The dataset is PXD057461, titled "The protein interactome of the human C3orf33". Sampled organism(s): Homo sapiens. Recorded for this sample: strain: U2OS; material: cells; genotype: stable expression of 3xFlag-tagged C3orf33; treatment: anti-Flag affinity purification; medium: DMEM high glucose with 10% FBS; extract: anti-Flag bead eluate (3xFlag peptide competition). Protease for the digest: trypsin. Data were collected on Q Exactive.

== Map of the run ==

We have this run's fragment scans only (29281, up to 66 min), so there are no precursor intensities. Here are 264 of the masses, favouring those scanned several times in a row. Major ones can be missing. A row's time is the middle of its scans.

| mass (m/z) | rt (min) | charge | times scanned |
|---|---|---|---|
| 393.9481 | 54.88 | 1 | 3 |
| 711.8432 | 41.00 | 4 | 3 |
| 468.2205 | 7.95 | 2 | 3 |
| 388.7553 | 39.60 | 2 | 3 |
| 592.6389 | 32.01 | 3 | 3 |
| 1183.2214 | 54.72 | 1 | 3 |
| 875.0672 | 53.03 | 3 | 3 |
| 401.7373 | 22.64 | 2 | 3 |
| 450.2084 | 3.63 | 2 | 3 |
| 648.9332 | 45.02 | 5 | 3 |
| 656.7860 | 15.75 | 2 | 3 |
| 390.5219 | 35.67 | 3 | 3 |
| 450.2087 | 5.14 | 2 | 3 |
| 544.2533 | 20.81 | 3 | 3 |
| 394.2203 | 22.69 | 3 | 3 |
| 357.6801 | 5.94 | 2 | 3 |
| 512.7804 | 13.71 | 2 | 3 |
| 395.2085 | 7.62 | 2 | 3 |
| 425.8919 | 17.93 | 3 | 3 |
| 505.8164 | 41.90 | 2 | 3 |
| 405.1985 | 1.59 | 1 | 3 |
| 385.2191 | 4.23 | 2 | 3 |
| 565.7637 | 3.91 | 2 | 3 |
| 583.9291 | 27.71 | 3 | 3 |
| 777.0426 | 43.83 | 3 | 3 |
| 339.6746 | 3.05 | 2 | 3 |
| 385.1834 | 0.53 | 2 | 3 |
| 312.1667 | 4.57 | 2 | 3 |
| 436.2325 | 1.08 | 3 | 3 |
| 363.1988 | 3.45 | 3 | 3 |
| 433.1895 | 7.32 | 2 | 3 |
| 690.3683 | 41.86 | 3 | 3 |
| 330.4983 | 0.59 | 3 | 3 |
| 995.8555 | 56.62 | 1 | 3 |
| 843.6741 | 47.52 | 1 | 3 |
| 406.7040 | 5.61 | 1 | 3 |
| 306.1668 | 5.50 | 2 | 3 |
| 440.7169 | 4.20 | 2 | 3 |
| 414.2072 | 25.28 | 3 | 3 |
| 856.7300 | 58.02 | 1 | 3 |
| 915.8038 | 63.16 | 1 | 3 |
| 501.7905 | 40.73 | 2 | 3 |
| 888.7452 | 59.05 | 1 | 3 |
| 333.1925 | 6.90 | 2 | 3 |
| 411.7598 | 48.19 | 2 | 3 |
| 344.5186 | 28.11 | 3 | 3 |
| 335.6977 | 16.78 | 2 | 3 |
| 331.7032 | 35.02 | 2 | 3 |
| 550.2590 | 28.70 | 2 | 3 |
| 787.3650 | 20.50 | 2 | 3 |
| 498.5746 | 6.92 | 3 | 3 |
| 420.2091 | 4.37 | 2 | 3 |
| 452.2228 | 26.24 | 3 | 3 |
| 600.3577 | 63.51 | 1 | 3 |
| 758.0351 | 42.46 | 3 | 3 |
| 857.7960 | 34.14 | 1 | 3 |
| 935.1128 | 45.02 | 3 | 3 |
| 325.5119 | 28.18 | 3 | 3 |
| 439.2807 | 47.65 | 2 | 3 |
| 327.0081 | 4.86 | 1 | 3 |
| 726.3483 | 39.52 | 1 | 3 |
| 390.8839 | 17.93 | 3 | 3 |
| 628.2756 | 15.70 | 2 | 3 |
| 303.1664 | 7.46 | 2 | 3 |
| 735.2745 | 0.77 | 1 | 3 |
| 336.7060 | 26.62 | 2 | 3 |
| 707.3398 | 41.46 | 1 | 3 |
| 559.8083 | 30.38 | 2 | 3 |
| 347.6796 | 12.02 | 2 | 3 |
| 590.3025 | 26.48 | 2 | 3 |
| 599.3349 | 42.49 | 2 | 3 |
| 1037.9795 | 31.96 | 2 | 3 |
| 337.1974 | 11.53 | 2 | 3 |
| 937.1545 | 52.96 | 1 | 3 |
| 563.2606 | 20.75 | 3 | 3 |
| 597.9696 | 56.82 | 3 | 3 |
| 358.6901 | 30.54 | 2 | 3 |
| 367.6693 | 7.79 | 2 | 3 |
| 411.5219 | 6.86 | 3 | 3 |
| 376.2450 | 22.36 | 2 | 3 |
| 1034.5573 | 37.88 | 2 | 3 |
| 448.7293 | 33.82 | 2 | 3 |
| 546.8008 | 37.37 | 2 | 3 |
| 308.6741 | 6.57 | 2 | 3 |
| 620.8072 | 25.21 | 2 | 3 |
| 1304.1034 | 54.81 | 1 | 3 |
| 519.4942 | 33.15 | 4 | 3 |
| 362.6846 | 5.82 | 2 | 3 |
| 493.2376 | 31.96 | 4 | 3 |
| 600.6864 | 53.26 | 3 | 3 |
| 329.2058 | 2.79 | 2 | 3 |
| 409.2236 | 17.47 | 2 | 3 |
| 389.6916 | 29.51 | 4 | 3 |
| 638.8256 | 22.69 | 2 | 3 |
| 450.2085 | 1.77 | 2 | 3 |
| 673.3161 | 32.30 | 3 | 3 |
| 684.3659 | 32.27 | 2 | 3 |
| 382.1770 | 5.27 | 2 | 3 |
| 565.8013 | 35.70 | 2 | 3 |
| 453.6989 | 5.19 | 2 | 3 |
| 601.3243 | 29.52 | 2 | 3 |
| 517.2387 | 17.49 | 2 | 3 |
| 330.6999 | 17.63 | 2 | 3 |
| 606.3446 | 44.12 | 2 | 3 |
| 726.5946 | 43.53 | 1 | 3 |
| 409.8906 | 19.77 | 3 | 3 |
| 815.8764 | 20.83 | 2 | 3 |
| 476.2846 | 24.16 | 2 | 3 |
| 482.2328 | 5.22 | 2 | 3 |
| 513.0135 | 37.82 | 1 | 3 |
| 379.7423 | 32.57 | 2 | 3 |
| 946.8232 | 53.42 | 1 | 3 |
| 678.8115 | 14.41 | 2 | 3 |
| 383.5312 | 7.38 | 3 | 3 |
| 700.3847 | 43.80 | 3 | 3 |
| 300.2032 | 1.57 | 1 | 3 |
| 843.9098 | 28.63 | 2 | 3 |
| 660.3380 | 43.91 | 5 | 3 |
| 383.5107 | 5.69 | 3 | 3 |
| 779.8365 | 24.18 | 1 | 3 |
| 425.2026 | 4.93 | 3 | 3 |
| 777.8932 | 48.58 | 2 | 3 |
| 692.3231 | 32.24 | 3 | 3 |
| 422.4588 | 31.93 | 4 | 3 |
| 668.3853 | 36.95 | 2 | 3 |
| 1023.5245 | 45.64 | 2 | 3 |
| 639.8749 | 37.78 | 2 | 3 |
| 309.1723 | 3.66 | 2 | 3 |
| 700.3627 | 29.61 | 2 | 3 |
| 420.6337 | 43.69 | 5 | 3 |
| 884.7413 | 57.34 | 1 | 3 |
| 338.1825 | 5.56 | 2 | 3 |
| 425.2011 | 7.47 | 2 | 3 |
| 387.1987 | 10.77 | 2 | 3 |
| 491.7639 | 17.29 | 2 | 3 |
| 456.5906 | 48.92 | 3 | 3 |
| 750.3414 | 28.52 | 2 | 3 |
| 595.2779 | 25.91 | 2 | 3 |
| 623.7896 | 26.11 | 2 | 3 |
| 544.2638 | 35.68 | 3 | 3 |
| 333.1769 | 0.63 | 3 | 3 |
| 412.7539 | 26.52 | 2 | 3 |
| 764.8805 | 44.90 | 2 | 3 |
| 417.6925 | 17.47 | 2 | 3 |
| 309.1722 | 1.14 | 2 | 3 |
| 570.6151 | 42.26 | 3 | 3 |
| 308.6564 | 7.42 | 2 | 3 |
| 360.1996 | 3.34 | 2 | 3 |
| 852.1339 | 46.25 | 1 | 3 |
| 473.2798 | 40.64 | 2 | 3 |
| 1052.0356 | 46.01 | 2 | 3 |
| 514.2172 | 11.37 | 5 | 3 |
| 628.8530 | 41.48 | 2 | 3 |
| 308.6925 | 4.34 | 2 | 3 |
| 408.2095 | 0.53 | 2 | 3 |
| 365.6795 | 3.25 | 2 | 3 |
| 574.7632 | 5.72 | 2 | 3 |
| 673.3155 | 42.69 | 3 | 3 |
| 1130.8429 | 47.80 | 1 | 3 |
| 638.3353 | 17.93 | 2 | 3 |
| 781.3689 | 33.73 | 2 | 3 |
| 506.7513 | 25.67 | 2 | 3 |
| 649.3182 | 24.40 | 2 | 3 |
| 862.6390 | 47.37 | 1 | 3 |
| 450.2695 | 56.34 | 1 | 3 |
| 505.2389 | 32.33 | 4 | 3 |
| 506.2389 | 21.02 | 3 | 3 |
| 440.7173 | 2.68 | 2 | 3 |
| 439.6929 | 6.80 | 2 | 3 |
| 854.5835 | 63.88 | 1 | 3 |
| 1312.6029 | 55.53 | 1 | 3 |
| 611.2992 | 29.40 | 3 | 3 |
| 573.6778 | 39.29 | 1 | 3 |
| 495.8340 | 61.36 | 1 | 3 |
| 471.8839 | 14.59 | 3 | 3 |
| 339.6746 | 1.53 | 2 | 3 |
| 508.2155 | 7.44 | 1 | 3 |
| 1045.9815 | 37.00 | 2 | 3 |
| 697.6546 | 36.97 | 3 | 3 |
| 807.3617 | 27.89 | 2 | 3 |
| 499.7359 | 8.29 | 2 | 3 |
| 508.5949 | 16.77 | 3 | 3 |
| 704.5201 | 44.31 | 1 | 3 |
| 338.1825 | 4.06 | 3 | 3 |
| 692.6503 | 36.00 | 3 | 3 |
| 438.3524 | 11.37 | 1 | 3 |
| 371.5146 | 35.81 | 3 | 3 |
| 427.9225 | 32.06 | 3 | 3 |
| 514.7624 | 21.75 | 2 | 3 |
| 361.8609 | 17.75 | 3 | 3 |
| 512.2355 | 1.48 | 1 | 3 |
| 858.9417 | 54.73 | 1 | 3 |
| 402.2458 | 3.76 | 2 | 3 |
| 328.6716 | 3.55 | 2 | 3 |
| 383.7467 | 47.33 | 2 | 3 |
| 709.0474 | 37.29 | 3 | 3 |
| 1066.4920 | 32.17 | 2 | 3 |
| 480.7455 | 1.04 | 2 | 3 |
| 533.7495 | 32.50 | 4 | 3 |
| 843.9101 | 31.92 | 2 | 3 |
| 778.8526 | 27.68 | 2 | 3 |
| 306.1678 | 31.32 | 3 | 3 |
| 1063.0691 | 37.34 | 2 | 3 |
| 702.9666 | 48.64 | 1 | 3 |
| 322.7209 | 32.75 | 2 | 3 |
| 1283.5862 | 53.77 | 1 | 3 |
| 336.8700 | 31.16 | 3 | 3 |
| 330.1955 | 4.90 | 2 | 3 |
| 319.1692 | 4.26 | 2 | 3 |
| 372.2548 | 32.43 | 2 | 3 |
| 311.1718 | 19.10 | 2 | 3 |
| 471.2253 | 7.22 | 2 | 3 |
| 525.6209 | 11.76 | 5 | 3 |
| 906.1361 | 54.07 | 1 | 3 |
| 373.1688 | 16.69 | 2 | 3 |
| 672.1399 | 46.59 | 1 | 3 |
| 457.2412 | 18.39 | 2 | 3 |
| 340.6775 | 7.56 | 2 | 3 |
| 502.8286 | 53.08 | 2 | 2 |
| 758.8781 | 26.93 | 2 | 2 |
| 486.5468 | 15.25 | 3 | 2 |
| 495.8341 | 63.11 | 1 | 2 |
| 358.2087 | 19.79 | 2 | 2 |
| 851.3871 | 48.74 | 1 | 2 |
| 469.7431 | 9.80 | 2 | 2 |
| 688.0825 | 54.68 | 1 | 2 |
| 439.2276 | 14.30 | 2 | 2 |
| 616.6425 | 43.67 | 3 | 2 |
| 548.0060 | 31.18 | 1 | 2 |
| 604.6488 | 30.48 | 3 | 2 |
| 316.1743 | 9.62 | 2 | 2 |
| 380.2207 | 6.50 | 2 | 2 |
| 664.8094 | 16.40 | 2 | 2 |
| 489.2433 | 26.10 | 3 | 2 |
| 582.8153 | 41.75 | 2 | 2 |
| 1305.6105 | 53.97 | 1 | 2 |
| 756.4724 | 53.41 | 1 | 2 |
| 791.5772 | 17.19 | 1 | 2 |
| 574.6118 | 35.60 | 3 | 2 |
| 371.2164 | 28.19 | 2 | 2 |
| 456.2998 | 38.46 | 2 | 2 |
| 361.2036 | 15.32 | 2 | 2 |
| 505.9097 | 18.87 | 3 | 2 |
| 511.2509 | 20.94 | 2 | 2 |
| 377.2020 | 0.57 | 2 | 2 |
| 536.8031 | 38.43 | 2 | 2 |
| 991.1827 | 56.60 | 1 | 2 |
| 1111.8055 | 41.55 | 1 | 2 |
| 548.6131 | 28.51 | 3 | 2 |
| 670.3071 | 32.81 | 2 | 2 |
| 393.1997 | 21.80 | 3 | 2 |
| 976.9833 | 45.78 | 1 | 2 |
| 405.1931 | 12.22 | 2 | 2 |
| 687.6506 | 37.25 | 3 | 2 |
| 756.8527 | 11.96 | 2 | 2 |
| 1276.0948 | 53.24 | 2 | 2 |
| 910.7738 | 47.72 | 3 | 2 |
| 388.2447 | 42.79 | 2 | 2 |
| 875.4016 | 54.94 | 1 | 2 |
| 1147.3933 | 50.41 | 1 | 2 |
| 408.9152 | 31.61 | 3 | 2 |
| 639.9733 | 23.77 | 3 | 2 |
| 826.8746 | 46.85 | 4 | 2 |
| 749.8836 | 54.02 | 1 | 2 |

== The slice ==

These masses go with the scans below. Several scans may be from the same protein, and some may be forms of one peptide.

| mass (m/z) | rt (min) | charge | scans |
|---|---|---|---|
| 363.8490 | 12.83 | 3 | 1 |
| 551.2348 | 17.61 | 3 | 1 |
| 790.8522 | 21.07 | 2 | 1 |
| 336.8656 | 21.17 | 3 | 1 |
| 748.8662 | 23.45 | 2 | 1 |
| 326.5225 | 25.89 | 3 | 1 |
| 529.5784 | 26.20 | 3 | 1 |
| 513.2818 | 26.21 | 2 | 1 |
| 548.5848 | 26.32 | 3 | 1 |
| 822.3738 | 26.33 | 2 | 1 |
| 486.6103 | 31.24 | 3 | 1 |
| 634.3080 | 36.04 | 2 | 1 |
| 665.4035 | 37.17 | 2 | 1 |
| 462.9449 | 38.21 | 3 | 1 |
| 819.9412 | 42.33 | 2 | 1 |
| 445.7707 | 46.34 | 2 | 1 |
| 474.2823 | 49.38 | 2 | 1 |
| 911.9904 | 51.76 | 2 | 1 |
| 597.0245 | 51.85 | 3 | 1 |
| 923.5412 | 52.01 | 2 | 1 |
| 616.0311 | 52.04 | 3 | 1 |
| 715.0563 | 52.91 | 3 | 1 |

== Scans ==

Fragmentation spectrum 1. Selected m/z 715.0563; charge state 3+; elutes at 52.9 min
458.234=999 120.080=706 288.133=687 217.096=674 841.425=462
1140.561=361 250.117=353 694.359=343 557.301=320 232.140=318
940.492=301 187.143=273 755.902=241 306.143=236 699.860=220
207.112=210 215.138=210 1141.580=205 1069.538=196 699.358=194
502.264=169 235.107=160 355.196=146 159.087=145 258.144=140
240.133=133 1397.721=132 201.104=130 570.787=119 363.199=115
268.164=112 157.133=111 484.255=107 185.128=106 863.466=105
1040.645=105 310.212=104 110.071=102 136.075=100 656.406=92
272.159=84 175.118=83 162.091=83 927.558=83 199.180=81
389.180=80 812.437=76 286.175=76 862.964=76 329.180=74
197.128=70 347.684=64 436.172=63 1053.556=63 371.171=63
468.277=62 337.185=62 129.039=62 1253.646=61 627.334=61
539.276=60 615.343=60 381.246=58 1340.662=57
Peaks accounted for: {"y4": 458.234, "immonium F": 120.080, "b3-H2O": 288.133, "b2-H2O": 217.096, "y7": 841.425, "y10": 1140.561, "y6": 694.359, "y5": 557.301, "y2": 232.140, "y8": 940.492, "LT-CO internal": 187.143, "y14 2+": 755.902, "b3": 306.143, "y13 2+ iso1": 699.860, "a2": 207.112, "LT internal": 215.138, "y9": 1069.538, "y13 2+": 699.358, "b5-H2O": 502.264, "b2": 235.107, "LGS internal": 258.144, "LGS-H2O internal": 240.133, "y13": 1397.721, "y10 2+": 570.787, "ALT-H2O internal": 268.164, "AL-CO internal": 157.133, "AL internal": 185.128, "y16 2+ iso1": 863.466, "immonium H": 110.071, "SAL internal": 272.159, "y1": 175.118, "y15 2+": 812.437, "ALT internal": 286.175, "y16 2+": 862.964, "GSIA internal": 329.180, "VP internal": 197.128, "y6 2+": 347.684, "y11": 1253.646, "y11 2+": 627.334, "b6-H2O": 615.343}
Hits:
1. FSALTILGSIAEVFHVPEGR	99%

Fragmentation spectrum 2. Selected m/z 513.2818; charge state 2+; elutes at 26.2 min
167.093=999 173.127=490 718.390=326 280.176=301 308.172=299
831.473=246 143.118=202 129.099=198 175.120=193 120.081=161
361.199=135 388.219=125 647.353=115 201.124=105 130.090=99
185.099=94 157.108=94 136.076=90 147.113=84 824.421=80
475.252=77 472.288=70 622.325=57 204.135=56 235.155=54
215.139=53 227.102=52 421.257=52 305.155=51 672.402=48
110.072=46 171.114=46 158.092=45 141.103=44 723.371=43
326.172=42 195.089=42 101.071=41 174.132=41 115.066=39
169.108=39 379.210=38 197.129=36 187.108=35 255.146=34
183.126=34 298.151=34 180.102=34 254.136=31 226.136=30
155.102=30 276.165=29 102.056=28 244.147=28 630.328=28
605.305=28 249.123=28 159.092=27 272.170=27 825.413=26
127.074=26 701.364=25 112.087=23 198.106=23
Peaks accounted for: {"a1": 167.093, "y6": 718.390, "a2": 280.176, "b2": 308.172, "y7": 831.473, "y1": 175.120, "immonium F": 120.081, "b3-H2O": 361.199, "y5": 647.353, "y1-H2O": 157.108, "PE internal": 227.102, "y3": 421.257, "immonium H": 110.072, "y1-NH3": 158.092, "PEV internal": 326.172, "b3": 379.210, "immonium E": 102.056, "y5-NH3": 630.328, "b5": 605.305, "y6-NH3": 701.364, "immonium R-NH3": 112.087}
Hits:
1. H(+57.02)LAPEVFR	75%
2. (+57.02)-HLAPEVFR	15%
These differ only in where the modification sits.

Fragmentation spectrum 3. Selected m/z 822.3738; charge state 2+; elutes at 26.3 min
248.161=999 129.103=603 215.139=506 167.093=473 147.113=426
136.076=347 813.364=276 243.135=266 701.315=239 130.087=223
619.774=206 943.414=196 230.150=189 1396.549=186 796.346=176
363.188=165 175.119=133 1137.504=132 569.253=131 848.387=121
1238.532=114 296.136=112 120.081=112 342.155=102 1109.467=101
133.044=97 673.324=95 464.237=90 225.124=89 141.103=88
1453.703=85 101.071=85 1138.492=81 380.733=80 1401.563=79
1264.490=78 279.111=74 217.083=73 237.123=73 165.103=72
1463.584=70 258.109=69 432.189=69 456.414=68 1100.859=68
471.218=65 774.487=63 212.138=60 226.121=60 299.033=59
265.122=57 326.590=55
Peaks accounted for: {"y2": 248.161, "y1-H2O": 129.103, "a2": 215.139, "y1": 147.113, "immonium Y": 136.076, "precursor-H2O 2+": 813.364, "b2": 243.135, "b5": 701.315, "y1-NH3": 130.087, "y10 2+": 619.774, "y8": 943.414, "y2-H2O": 230.150, "y7": 796.346, "y3": 363.188, "y9": 1137.504, "y9 2+": 569.253, "b6": 848.387, "y10": 1238.532, "TH(+57.02) internal": 296.136, "immonium F": 120.081, "H(+57.02)F internal": 342.155, "b8": 1109.467, "immonium C(cam)": 133.044, "y4": 464.237, "b2-H2O": 225.124, "TD internal": 217.083}
Hits:
1. EIYTH(+57.02)FTC(+57.02)ATDTK	90%

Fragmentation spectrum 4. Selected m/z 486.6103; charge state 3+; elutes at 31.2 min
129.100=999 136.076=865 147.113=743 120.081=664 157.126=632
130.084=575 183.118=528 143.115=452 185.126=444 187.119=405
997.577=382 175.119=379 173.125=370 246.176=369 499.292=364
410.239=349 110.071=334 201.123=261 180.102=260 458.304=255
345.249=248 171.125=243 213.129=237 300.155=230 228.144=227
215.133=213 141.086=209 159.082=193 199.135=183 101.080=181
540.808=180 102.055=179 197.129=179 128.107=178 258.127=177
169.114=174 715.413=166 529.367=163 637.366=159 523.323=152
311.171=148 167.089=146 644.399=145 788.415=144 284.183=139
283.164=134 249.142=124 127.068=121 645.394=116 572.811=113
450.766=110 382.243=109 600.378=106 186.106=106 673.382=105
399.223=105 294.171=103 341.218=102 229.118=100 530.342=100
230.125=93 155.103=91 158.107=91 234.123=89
Peaks accounted for: {"y8": 997.577, "y1": 175.119, "y8 2+": 499.292, "b2": 201.123, "y2-H2O": 228.144, "y9-CH4SO 2+": 540.808, "y6": 715.413, "y9 2+": 572.811, "y7 2+": 450.766, "y5": 600.378}
Hits:
1. VTIM(+15.99)PK(+57.02)DIQLAR	35%

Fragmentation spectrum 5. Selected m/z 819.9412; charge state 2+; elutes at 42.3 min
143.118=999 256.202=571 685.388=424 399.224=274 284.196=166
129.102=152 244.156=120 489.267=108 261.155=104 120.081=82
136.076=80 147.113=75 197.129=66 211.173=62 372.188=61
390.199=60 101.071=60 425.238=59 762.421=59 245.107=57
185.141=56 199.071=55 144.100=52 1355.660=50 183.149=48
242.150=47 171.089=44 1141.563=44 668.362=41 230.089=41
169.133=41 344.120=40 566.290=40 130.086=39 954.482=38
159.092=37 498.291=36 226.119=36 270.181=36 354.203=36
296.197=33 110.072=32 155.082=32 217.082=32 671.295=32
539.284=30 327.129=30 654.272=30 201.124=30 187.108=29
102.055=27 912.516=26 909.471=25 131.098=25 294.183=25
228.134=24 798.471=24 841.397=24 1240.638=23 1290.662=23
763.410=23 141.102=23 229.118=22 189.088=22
Peaks accounted for: {"a1": 143.118, "a2": 256.202, "y6": 685.388, "b3": 399.224, "b2": 284.196, "y1-H2O": 129.102, "y4": 489.267, "y2": 261.155, "y1": 147.113, "PV internal": 197.129, "y3-H2O": 372.188, "y3": 390.199, "PVVE internal": 425.238, "y12": 1355.660, "y6-NH3": 668.362, "PV-CO internal": 169.133, "NDN internal": 344.120, "y1-NH3": 130.086, "b8": 954.482, "b4": 498.291, "PVV internal": 296.197, "PVVEN internal": 539.284, "LD-CO internal": 201.124, "immonium E": 102.055, "y8": 912.516, "NI internal": 228.134, "y7": 798.471, "b7": 841.397, "y11": 1240.638, "LD internal": 229.118}
Hits:
1. (+57.02)-ILDVNDNIPVVENK	70%

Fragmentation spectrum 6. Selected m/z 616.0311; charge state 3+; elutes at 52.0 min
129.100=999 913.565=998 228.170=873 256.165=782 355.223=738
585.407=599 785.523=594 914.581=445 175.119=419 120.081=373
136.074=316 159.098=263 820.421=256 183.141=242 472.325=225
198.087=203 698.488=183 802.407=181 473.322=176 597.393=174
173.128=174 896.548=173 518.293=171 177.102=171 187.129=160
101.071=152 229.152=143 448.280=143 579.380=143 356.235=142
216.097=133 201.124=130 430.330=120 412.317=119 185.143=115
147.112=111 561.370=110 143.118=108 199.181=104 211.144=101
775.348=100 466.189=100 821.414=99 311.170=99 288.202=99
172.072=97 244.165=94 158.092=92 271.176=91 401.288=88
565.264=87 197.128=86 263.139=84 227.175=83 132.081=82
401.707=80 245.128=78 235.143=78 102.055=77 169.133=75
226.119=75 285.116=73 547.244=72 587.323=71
Peaks accounted for: {"a1": 129.100, "y8": 913.565, "a2": 228.170, "b2": 256.165, "y5": 585.407, "y7": 785.523, "y1": 175.119, "immonium Y": 136.074, "b7": 820.421, "y4": 472.325, "NT-H2O internal": 198.087, "y6": 698.488, "b7-H2O": 802.407, "SI-CO internal": 173.128, "y8-NH3": 896.548, "b4": 518.293, "immonium Q": 101.071, "NT internal": 216.097, "SI internal": 201.124, "II-CO internal": 199.181, "YSNT internal": 466.189, "y2": 288.202, "y1-NH3": 158.092, "y2-NH3": 271.176, "y3": 401.288, "VY internal": 263.139, "II internal": 227.175, "VY-CO internal": 235.143, "b5-H2O": 587.323}
Hits:
1. (+57.02)-VVVYSNTIQSIIAIIR	65%

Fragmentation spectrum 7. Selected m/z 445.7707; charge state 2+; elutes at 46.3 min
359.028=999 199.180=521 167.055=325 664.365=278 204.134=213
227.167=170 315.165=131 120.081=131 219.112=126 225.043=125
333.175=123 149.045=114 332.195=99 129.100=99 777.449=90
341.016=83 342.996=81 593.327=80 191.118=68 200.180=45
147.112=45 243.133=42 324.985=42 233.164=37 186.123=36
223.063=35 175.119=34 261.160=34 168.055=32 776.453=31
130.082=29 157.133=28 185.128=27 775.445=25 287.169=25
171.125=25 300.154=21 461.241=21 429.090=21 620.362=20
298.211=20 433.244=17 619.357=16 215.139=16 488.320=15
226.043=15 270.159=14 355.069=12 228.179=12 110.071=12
Peaks accounted for: {"a2": 199.180, "y6": 664.365, "y2": 204.134, "y3-H2O": 315.165, "immonium F": 120.081, "y3": 333.175, "LAF internal": 332.195, "y1-H2O": 129.100, "y7": 777.449, "y5": 593.327, "y1": 147.112, "y2-H2O": 186.123, "LEG internal": 300.154, "AFLE internal": 461.241, "b3": 298.211}
Hits:
1. LLAFLEGK	99%

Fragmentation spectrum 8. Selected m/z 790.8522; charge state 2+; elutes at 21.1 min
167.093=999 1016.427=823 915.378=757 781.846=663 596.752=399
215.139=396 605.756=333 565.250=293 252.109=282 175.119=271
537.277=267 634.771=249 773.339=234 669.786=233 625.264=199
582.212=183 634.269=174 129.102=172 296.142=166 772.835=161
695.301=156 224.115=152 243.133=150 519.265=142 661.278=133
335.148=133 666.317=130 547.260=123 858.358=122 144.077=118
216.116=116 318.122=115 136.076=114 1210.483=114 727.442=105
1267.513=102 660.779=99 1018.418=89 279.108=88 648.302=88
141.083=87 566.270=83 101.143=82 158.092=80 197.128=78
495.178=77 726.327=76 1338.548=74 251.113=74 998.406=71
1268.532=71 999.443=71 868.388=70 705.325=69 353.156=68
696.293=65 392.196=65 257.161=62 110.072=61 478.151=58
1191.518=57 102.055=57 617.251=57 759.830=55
Peaks accounted for: {"y8": 1016.427, "y7": 915.378, "precursor-H2O 2+": 781.846, "y9-H2O 2+": 596.752, "a2": 215.139, "y9 2+": 605.756, "GH(+57.02) internal": 252.109, "y1": 175.119, "y10 2+ iso1": 634.771, "y11 2+": 669.786, "y10-H2O 2+": 625.264, "y4": 582.212, "y10 2+": 634.269, "y5": 695.301, "GH(+57.02)-CO internal": 224.115, "b2": 243.133, "y11-NH3 2+": 661.278, "y2": 335.148, "b6": 666.317, "b5-H2O": 547.260, "y6": 858.358, "y2-NH3": 318.122, "immonium Y": 136.076, "y10": 1267.513, "y11-H2O 2+": 660.779, "b6-H2O": 648.302, "y1-NH3": 158.092, "y3": 495.178, "y12 2+": 726.327, "y11": 1338.548, "y8-H2O": 998.406, "b8-H2O": 868.388, "b7-H2O": 705.325, "GH(+57.02)T internal": 353.156, "immonium H": 110.072, "y3-NH3": 478.151, "a1": 102.055}
Hits:
1. ELAGH(+57.02)TGYLSC(+57.02)C(+57.02)R	90%

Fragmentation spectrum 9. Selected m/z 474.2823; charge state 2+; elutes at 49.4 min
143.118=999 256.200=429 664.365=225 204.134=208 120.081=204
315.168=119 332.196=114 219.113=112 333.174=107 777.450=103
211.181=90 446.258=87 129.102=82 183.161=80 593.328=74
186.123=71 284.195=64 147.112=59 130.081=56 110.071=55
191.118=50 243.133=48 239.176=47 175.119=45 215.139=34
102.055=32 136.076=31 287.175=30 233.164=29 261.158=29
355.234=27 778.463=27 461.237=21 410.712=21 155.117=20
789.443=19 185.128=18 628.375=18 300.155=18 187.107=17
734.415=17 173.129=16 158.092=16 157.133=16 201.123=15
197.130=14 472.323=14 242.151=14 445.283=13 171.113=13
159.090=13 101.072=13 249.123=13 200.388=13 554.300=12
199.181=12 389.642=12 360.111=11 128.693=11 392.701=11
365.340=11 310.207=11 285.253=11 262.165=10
Against scan 7, this peptide measures about 57.02 Da heavier. Recurring here: scan 7's y1, y2, y3, y5, y6 and y7. Shifted by that mass: scan 7's b3 to 355.234.
Peaks accounted for: {"a1": 143.118, "a2": 256.200, "y6": 664.365, "y2": 204.134, "immonium F": 120.081, "y3-H2O": 315.168, "LAF internal": 332.196, "AF internal": 219.113, "y3": 333.174, "y7": 777.450, "y4": 446.258, "y1-H2O": 129.102, "y5": 593.328, "y2-H2O": 186.123, "b2": 284.195, "y1": 147.112, "AF-CO internal": 191.118, "LE internal": 243.133, "LE-CO internal": 215.139, "immonium E": 102.055, "FL-CO internal": 233.164, "FL internal": 261.158, "b3": 355.234, "AFLE internal": 461.237, "LA internal": 185.128, "LEG internal": 300.155, "y2-NH3": 187.107, "LA-CO internal": 157.133, "LAFL internal": 445.283, "b1": 171.113}
Hits:
1. (+57.02)-LLAFLEGK	90%

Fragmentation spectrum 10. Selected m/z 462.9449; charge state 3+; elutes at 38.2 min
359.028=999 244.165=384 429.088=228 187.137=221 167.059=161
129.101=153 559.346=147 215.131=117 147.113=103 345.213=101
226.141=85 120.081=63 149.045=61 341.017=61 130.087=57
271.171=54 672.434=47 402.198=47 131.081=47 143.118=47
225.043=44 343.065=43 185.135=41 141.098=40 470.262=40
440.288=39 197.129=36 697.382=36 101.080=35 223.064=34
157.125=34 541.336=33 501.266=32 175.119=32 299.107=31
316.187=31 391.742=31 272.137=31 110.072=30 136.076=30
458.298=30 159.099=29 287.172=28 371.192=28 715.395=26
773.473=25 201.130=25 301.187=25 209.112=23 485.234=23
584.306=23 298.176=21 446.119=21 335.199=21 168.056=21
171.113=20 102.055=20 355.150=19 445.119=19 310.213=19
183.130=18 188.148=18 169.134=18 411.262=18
Peaks accounted for: {"y2": 244.165, "y1-H2O": 129.101, "y5": 559.346, "y1": 147.113, "y3": 345.213, "y1-NH3": 130.087, "y5-H2O 2+": 271.171, "y6": 672.434, "b3": 402.198, "a1": 131.081, "y4-H2O": 440.288, "b6-H2O": 697.382, "y5-H2O": 541.336, "b4": 501.266, "TIT internal": 316.187, "y4": 458.298, "b2": 287.172, "b6": 715.395, "y7": 773.473, "TIT-H2O internal": 298.176}
Hits:
1. (+57.02)-TKDVLTITLTPK	65%
2. TK(+57.02)DVLTITLTPK	10%
These differ only in where the modification sits.

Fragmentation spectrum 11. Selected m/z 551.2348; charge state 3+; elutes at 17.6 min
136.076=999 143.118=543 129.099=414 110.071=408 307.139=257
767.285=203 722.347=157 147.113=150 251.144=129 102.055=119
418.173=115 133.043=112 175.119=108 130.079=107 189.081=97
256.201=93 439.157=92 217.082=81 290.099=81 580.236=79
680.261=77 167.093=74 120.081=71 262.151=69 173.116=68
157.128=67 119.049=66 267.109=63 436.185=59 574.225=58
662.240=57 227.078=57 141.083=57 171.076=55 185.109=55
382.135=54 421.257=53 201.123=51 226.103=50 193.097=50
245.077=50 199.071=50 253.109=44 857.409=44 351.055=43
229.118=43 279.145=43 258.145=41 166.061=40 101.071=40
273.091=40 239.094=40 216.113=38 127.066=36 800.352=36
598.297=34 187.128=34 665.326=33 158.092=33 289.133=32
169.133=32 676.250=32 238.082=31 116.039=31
Peaks accounted for: {"immonium Y": 136.076, "a1": 143.118, "immonium H": 110.071, "y2": 307.139, "y6": 767.285, "b6": 722.347, "y1": 147.113, "immonium E": 102.055, "y3-H2O": 418.173, "immonium C(cam)": 133.043, "a2": 256.201, "HEDG internal": 439.157, "SE internal": 217.082, "y5": 680.261, "y4-H2O 2+": 267.109, "y3": 436.185, "y5-H2O": 662.240, "HED internal": 382.135, "b3": 421.257, "ED internal": 245.077, "SE-H2O internal": 199.071, "b5": 665.326, "y2-H2O": 289.133}
Hits:
1. (+57.02)-IIHEDGYSEDEC(+57.02)K	50%
2. IIH(+57.02)EDGYSEDEC(+57.02)K	25%
These differ only in where the modification sits.

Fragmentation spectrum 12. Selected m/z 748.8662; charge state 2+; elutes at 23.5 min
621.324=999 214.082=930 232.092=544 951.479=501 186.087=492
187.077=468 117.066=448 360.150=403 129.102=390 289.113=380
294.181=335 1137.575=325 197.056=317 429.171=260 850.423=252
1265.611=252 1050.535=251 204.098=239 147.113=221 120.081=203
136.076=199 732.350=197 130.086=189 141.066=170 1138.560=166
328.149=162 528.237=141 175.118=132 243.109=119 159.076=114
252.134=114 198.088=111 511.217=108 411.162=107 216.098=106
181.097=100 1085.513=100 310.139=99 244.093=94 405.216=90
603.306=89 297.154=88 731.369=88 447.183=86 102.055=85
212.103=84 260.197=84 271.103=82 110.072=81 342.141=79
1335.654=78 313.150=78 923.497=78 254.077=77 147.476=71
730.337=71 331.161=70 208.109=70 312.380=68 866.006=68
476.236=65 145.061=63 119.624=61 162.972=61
Peaks accounted for: {"y5": 621.324, "b2-H2O": 214.082, "b2": 232.092, "y8": 951.479, "a1": 117.066, "b4": 360.150, "y1-H2O": 129.102, "b3": 289.113, "y2": 294.181, "y10": 1137.575, "b5-H2O": 429.171, "y7": 850.423, "y9": 1050.535, "a2": 204.098, "y1": 147.113, "immonium F": 120.081, "y6-NH3": 732.350, "y1-NH3": 130.086, "AS-H2O internal": 141.066, "PTE internal": 328.149, "b6-H2O": 528.237, "AS internal": 159.076, "SGA-H2O internal": 198.088, "SGA internal": 216.098, "PTE-H2O internal": 310.139, "y3-H2O": 405.216, "y5-H2O": 603.306, "y6-H2O": 731.369, "b5": 447.183, "immonium E": 102.055, "b3-H2O": 271.103, "b4-H2O": 342.141, "y13-NH3": 1335.654, "TTQ-H2O internal": 313.150, "b8-H2O": 730.337, "TTQ internal": 331.161, "y8 2+": 476.236, "b1": 145.061}
Hits:
1. (+57.02)-SSGASVTTQPTEFK	90%

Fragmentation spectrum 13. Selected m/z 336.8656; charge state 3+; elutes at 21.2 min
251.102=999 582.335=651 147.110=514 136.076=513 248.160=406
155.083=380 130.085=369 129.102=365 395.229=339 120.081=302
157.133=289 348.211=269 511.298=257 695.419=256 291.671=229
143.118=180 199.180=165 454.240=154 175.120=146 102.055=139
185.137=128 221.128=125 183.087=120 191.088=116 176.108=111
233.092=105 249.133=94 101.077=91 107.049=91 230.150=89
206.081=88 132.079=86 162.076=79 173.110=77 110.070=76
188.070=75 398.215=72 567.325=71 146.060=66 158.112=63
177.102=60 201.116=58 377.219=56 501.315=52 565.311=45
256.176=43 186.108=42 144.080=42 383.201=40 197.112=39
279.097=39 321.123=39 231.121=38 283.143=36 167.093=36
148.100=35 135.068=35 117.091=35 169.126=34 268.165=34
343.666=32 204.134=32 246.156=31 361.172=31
Peaks accounted for: {"immonium F": 120.081, "y1": 175.120, "b2": 230.150}
Hits:
1. KTTKFLDR	75%

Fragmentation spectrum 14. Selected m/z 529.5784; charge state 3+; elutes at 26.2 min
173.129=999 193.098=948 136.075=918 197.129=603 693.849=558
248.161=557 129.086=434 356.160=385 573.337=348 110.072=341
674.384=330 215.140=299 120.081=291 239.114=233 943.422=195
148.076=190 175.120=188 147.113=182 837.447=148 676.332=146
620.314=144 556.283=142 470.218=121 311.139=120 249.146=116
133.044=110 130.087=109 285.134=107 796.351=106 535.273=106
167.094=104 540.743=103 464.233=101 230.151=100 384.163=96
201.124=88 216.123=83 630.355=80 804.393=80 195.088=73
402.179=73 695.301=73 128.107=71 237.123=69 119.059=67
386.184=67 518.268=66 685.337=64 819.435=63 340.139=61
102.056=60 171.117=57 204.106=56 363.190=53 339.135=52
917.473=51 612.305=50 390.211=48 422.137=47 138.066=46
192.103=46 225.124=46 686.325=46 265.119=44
Against scan 3, this peptide measures about 57.02 Da lighter. The peaks in common include scan 3's y1, y2, y3, y4, y7 and y8. Moved by the same mass, divided by the ion's charge: scan 3's y9 2+ to 540.743.
Peaks accounted for: {"immonium Y": 136.075, "y2": 248.161, "immonium H": 110.072, "a2": 215.140, "immonium F": 120.081, "y8": 943.422, "y1": 147.113, "immonium C(cam)": 133.044, "y1-NH3": 130.087, "y7": 796.351, "y5": 535.273, "y9 2+": 540.743, "y4": 464.233, "y2-H2O": 230.151, "YTH internal": 402.179, "y6": 695.301, "THF internal": 386.184, "a1": 102.056, "y3": 363.190, "b2-H2O": 225.124}
Hits:
1. EIYTHFTC(+57.02)ATDTK	99%

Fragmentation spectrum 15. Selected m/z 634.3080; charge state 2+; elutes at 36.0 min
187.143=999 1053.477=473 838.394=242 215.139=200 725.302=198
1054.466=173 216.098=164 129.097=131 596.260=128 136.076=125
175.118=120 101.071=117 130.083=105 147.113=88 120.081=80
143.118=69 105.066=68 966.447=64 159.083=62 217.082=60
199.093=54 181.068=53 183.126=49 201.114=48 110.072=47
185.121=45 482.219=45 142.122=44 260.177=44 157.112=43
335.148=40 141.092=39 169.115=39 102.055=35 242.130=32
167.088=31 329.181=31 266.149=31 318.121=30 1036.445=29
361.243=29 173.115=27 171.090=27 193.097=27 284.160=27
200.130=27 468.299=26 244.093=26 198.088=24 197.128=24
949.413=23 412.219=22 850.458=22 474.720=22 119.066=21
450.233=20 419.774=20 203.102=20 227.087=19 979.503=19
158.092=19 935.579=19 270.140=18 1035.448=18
Peaks accounted for: {"a2": 187.143, "y8": 1053.477, "y6": 838.394, "b2": 215.139, "y5": 725.302, "SQ internal": 216.098, "y4": 596.260, "y1": 175.118, "immonium Q": 101.071, "immonium F": 120.081, "y7": 966.447, "y3": 482.219, "y2": 335.148, "immonium E": 102.055, "ISQ internal": 329.181, "y2-NH3": 318.121, "y8-NH3": 1036.445, "b3-H2O": 284.160, "EN internal": 244.093, "SQ-H2O internal": 198.088, "b2-H2O": 197.128, "y7-NH3": 949.413, "b4-H2O": 412.219, "y7-H2O 2+": 474.720, "y1-NH3": 158.092}
Hits:
1. TISQLENFC(+57.02)R	99%

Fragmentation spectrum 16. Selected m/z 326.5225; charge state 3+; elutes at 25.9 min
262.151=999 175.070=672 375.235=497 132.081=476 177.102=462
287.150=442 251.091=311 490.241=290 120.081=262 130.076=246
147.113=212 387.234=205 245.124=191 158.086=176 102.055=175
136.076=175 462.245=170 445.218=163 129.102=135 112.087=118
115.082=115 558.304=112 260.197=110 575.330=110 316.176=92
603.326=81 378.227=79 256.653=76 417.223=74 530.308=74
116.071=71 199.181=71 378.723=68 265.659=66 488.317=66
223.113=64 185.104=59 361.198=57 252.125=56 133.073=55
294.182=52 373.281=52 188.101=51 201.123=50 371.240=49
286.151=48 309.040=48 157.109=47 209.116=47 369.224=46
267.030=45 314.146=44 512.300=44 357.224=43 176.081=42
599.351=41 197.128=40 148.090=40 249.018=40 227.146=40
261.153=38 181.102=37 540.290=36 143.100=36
Peaks accounted for: {"y3": 375.235, "b2-NH3": 287.150, "b4": 490.241, "immonium F": 120.081, "immonium E": 102.055, "a4": 462.245, "immonium R-NH3": 112.087, "a5": 575.330, "b5": 603.326, "y4": 488.317, "b3": 361.198, "y1-H2O": 157.109, "y3-H2O": 357.224, "y5-H2O": 599.351, "b3 2+": 181.102}
Hits:
1. RFGEISLR	75%
2. RFGEILSR	5%
Two adjacent residues could be the other way round.

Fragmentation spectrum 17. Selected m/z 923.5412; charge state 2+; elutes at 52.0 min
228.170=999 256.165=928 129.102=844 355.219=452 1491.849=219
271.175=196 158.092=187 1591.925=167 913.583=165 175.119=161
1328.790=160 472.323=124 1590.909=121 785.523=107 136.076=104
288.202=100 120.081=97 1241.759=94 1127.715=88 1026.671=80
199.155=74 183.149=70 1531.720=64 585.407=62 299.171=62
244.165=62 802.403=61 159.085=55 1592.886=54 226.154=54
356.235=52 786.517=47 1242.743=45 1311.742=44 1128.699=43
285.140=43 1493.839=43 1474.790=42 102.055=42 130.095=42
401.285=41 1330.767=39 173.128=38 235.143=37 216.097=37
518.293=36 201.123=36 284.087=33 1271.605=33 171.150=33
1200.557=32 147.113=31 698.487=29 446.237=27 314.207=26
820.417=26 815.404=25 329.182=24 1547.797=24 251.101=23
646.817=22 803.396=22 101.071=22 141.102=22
Peaks accounted for: {"a2": 228.170, "b2": 256.165, "a1": 129.102, "y13": 1491.849, "y2-NH3": 271.175, "y1-NH3": 158.092, "y14 iso1": 1591.925, "y8": 913.583, "y1": 175.119, "y12": 1328.790, "y4": 472.323, "y14": 1590.909, "y7": 785.523, "immonium Y": 136.076, "y2": 288.202, "y11": 1241.759, "y10": 1127.715, "y9": 1026.671, "y5": 585.407, "b7-H2O": 802.403, "y12-NH3": 1311.742, "y3": 401.285, "SI-CO internal": 173.128, "NT internal": 216.097, "b4": 518.293, "SI internal": 201.123, "y6": 698.487, "SII internal": 314.207, "b7": 820.417, "NTI internal": 329.182, "YS internal": 251.101, "b7-NH3": 803.396, "immonium Q": 101.071}
Hits:
1. (+57.02)-VVVYSNTIQSIIAIIR	65%

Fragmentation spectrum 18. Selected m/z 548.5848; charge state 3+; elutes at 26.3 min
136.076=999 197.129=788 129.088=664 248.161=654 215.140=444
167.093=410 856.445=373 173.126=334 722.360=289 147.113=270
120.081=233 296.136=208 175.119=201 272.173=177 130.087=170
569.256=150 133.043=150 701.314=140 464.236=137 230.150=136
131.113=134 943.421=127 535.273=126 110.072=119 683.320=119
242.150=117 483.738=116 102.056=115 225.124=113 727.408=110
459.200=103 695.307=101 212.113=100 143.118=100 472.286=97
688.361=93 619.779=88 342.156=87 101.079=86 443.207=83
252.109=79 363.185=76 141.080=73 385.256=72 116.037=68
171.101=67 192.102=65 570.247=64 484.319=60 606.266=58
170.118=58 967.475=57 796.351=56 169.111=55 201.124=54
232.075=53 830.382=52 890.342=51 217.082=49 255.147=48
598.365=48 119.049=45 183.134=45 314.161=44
Same neutral mass as scan 3, at another charge and at about the same time. Recurring here: scan 3's y1, y2, y3, y4, y7, y8, y9 2+ and y10 2+.
Peaks accounted for: {"immonium Y": 136.076, "y2": 248.161, "a2": 215.140, "y1": 147.113, "immonium F": 120.081, "TH(+57.02) internal": 296.136, "y1-NH3": 130.087, "y9 2+": 569.256, "immonium C(cam)": 133.043, "y4": 464.236, "y2-H2O": 230.150, "y8": 943.421, "y5": 535.273, "immonium H": 110.072, "b5-H2O": 683.320, "a1": 102.056, "b2-H2O": 225.124, "YTH(+57.02) internal": 459.200, "y6": 695.307, "y10 2+": 619.779, "H(+57.02)F internal": 342.156, "TH(+57.02)F internal": 443.207, "y3": 363.185, "YTH(+57.02)F internal": 606.266, "y7": 796.351, "C(+57.02)A internal": 232.075, "b6-H2O": 830.382, "TD internal": 217.082, "H(+57.02)F-CO internal": 314.161}
Hits:
1. EIYTH(+57.02)FTC(+57.02)ATDTK	90%

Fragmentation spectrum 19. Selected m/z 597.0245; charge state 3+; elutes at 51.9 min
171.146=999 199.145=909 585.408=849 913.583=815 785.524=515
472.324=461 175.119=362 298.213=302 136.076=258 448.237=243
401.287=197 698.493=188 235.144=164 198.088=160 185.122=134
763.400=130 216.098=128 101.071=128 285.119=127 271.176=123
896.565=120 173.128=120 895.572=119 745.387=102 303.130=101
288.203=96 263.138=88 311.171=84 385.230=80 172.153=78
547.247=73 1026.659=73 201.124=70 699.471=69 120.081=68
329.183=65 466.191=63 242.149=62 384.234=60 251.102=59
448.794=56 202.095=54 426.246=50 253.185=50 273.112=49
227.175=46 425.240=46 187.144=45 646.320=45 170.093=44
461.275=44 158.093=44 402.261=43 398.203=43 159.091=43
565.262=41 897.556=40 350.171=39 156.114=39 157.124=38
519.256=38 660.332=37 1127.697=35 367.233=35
Peaks accounted for: {"b2": 199.145, "y5": 585.408, "y8": 913.583, "y7": 785.524, "y4": 472.324, "y1": 175.119, "b3": 298.213, "immonium Y": 136.076, "y3": 401.287, "y6": 698.493, "VY-CO internal": 235.144, "NT-H2O internal": 198.088, "b7": 763.400, "NT internal": 216.098, "immonium Q": 101.071, "SNT-H2O internal": 285.119, "y2-NH3": 271.176, "y8-NH3": 896.565, "SI-CO internal": 173.128, "y8-H2O": 895.572, "b7-H2O": 745.387, "SNT internal": 303.130, "y2": 288.203, "VY internal": 263.138, "NTI-H2O internal": 311.171, "y9": 1026.659, "SI internal": 201.124, "NTI internal": 329.183, "YSNT internal": 466.191, "IQ internal": 242.149, "YS internal": 251.102, "II internal": 227.175, "b4": 461.275, "y1-NH3": 158.093, "VYS internal": 350.171}
Hits:
1. VVVYSNTIQSIIAIIR	99%

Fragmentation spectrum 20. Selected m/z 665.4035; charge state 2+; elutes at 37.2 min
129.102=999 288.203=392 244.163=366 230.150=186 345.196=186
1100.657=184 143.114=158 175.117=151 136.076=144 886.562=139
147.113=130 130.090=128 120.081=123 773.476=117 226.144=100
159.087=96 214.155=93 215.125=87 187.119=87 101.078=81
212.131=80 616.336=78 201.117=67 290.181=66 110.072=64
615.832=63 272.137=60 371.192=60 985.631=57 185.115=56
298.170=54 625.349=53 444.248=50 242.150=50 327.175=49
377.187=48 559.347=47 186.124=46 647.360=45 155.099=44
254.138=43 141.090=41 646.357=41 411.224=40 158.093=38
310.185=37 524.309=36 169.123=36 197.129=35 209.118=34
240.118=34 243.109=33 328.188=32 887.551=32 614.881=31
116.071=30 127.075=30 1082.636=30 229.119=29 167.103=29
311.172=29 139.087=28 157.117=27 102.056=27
Peaks accounted for: {"y1-H2O": 129.102, "y2": 244.163, "b2": 230.150, "y10": 1100.657, "y8": 886.562, "y1": 147.113, "y7": 773.476, "y9": 985.631, "b4": 444.248, "y5": 559.347, "y3-NH3": 328.188, "y11 2+": 614.881}
Hits:
1. TKDVLTITLTPK	99%

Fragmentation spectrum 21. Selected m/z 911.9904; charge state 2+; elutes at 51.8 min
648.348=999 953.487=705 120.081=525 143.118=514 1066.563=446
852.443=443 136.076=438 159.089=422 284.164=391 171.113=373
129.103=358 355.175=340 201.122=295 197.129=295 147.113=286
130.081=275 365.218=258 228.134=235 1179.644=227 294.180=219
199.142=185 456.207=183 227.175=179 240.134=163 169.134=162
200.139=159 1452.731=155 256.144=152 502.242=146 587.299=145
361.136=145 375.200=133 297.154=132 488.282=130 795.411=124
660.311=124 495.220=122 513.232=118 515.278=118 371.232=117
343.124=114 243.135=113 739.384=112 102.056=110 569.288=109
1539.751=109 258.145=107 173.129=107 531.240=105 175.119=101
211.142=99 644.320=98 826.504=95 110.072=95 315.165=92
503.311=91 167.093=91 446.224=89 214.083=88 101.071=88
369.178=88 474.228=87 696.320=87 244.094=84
Peaks accounted for: {"y5": 648.348, "y8": 953.487, "immonium F": 120.081, "a2": 143.118, "y9": 1066.563, "y7": 852.443, "b2": 171.113, "y1-H2O": 129.103, "PWA internal": 355.175, "IS internal": 201.122, "y1": 147.113, "y3": 365.218, "y10": 1179.644, "y2": 294.180, "II internal": 227.175, "ISG-H2O internal": 240.134, "y13": 1452.731, "FPWA internal": 502.242, "SGSE internal": 361.136, "y6": 795.411, "b6": 515.278, "b4": 371.232, "EL internal": 243.135, "immonium E": 102.056, "ISG internal": 258.145, "IS-CO internal": 173.129, "b7": 644.320}
Hits:
1. GIISGSELITGFPWAFK	95%

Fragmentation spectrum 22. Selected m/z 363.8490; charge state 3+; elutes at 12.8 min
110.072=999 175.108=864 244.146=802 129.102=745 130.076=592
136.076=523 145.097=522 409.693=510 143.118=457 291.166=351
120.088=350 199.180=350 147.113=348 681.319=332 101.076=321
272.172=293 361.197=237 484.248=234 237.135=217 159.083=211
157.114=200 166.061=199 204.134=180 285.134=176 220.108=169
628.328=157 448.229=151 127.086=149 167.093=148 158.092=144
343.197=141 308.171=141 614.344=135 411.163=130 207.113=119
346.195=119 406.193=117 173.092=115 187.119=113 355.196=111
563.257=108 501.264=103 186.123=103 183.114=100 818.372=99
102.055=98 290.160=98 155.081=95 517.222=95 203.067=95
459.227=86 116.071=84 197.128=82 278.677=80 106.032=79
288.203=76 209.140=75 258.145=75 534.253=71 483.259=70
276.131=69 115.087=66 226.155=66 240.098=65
Peaks accounted for: {"immonium H": 110.072, "y1-H2O": 129.102, "a2": 145.097, "y7 2+": 409.693, "y3": 291.166, "y1": 147.113, "y6": 681.319, "y2": 204.134, "AVH internal": 308.171, "y4": 406.193, "b2": 173.092, "y2-H2O": 186.123, "y7": 818.372, "b2-H2O": 155.081, "y5-NH3": 517.222, "y8 2+": 459.227, "y5": 534.253}
Hits:
1. TAVHFQDSGK	99%

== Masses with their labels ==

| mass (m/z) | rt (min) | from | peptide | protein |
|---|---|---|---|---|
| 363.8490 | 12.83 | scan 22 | TAVHFQDSGK | THADA |
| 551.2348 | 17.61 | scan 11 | (+57.02)-IIHEDGYSEDEC(+57.02)K (only a guess) | GNAI3, if the peptide is right |
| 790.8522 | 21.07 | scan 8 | ELAGH(+57.02)TGYLSC(+57.02)C(+57.02)R | GNB1 |
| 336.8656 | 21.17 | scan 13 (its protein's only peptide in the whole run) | KTTKFLDR (uncertain) | COL5A1, if the peptide is right (rests on one peptide) |
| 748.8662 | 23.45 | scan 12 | (+57.02)-SSGASVTTQPTEFK | POLDIP3 |
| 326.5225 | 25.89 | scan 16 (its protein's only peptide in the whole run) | RFGEISLR (uncertain) | RBM15B, if the peptide is right (rests on one peptide) |
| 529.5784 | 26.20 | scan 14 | EIYTHFTC(+57.02)ATDTK | GNAI3 (or a close relative) |
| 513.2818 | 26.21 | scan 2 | H(+57.02)LAPEVFR (site uncertain) | ABLIM1 |
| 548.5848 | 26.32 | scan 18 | EIYTH(+57.02)FTC(+57.02)ATDTK | GNAI3 (or a close relative) |
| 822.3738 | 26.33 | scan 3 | EIYTH(+57.02)FTC(+57.02)ATDTK | GNAI3 (or a close relative) |
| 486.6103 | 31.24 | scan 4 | VTIM(+15.99)PK(+57.02)DIQLAR (only a guess) | H3C1 (or a close relative), if the peptide is right |
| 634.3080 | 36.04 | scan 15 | TISQLENFC(+57.02)R | PAXBP1 |
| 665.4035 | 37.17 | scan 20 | TKDVLTITLTPK | - |
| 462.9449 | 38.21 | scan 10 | (+57.02)-TKDVLTITLTPK (uncertain) | - |
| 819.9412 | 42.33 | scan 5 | (+57.02)-ILDVNDNIPVVENK (uncertain) | DSG2, if the peptide is right |
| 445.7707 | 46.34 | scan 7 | LLAFLEGK | THADA |
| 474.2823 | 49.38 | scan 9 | (+57.02)-LLAFLEGK | THADA |
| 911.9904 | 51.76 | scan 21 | GIISGSELITGFPWAFK | THADA |
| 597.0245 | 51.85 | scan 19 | VVVYSNTIQSIIAIIR | GNAI3 |
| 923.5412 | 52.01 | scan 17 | (+57.02)-VVVYSNTIQSIIAIIR (uncertain) | GNAI3, if the peptide is right |
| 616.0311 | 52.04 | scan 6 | (+57.02)-VVVYSNTIQSIIAIIR (uncertain) | GNAI3, if the peptide is right |
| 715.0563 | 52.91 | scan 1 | FSALTILGSIAEVFHVPEGR | THADA |

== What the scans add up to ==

- Scans 1, 7, 9, 21 and 22: 4 peptides of tRNA (32-2'-O)-methyltransferase regulator THADA (THADA, Q6YHU6). These scans cover residues 753-772, 816-825, 1492-1508 and 1917-1924 of its 1953 residues.
- Scans 3, 14, 18 and 19: 2 peptides of Guanine nucleotide-binding protein G(i) subunit alpha-3 (GNAI3, P08754). These scans cover residues 71-86 and 318-330 of its 354 residues. 1 of the peptides could also come from a close relative. Scans 6, 11 and 17 may belong here too.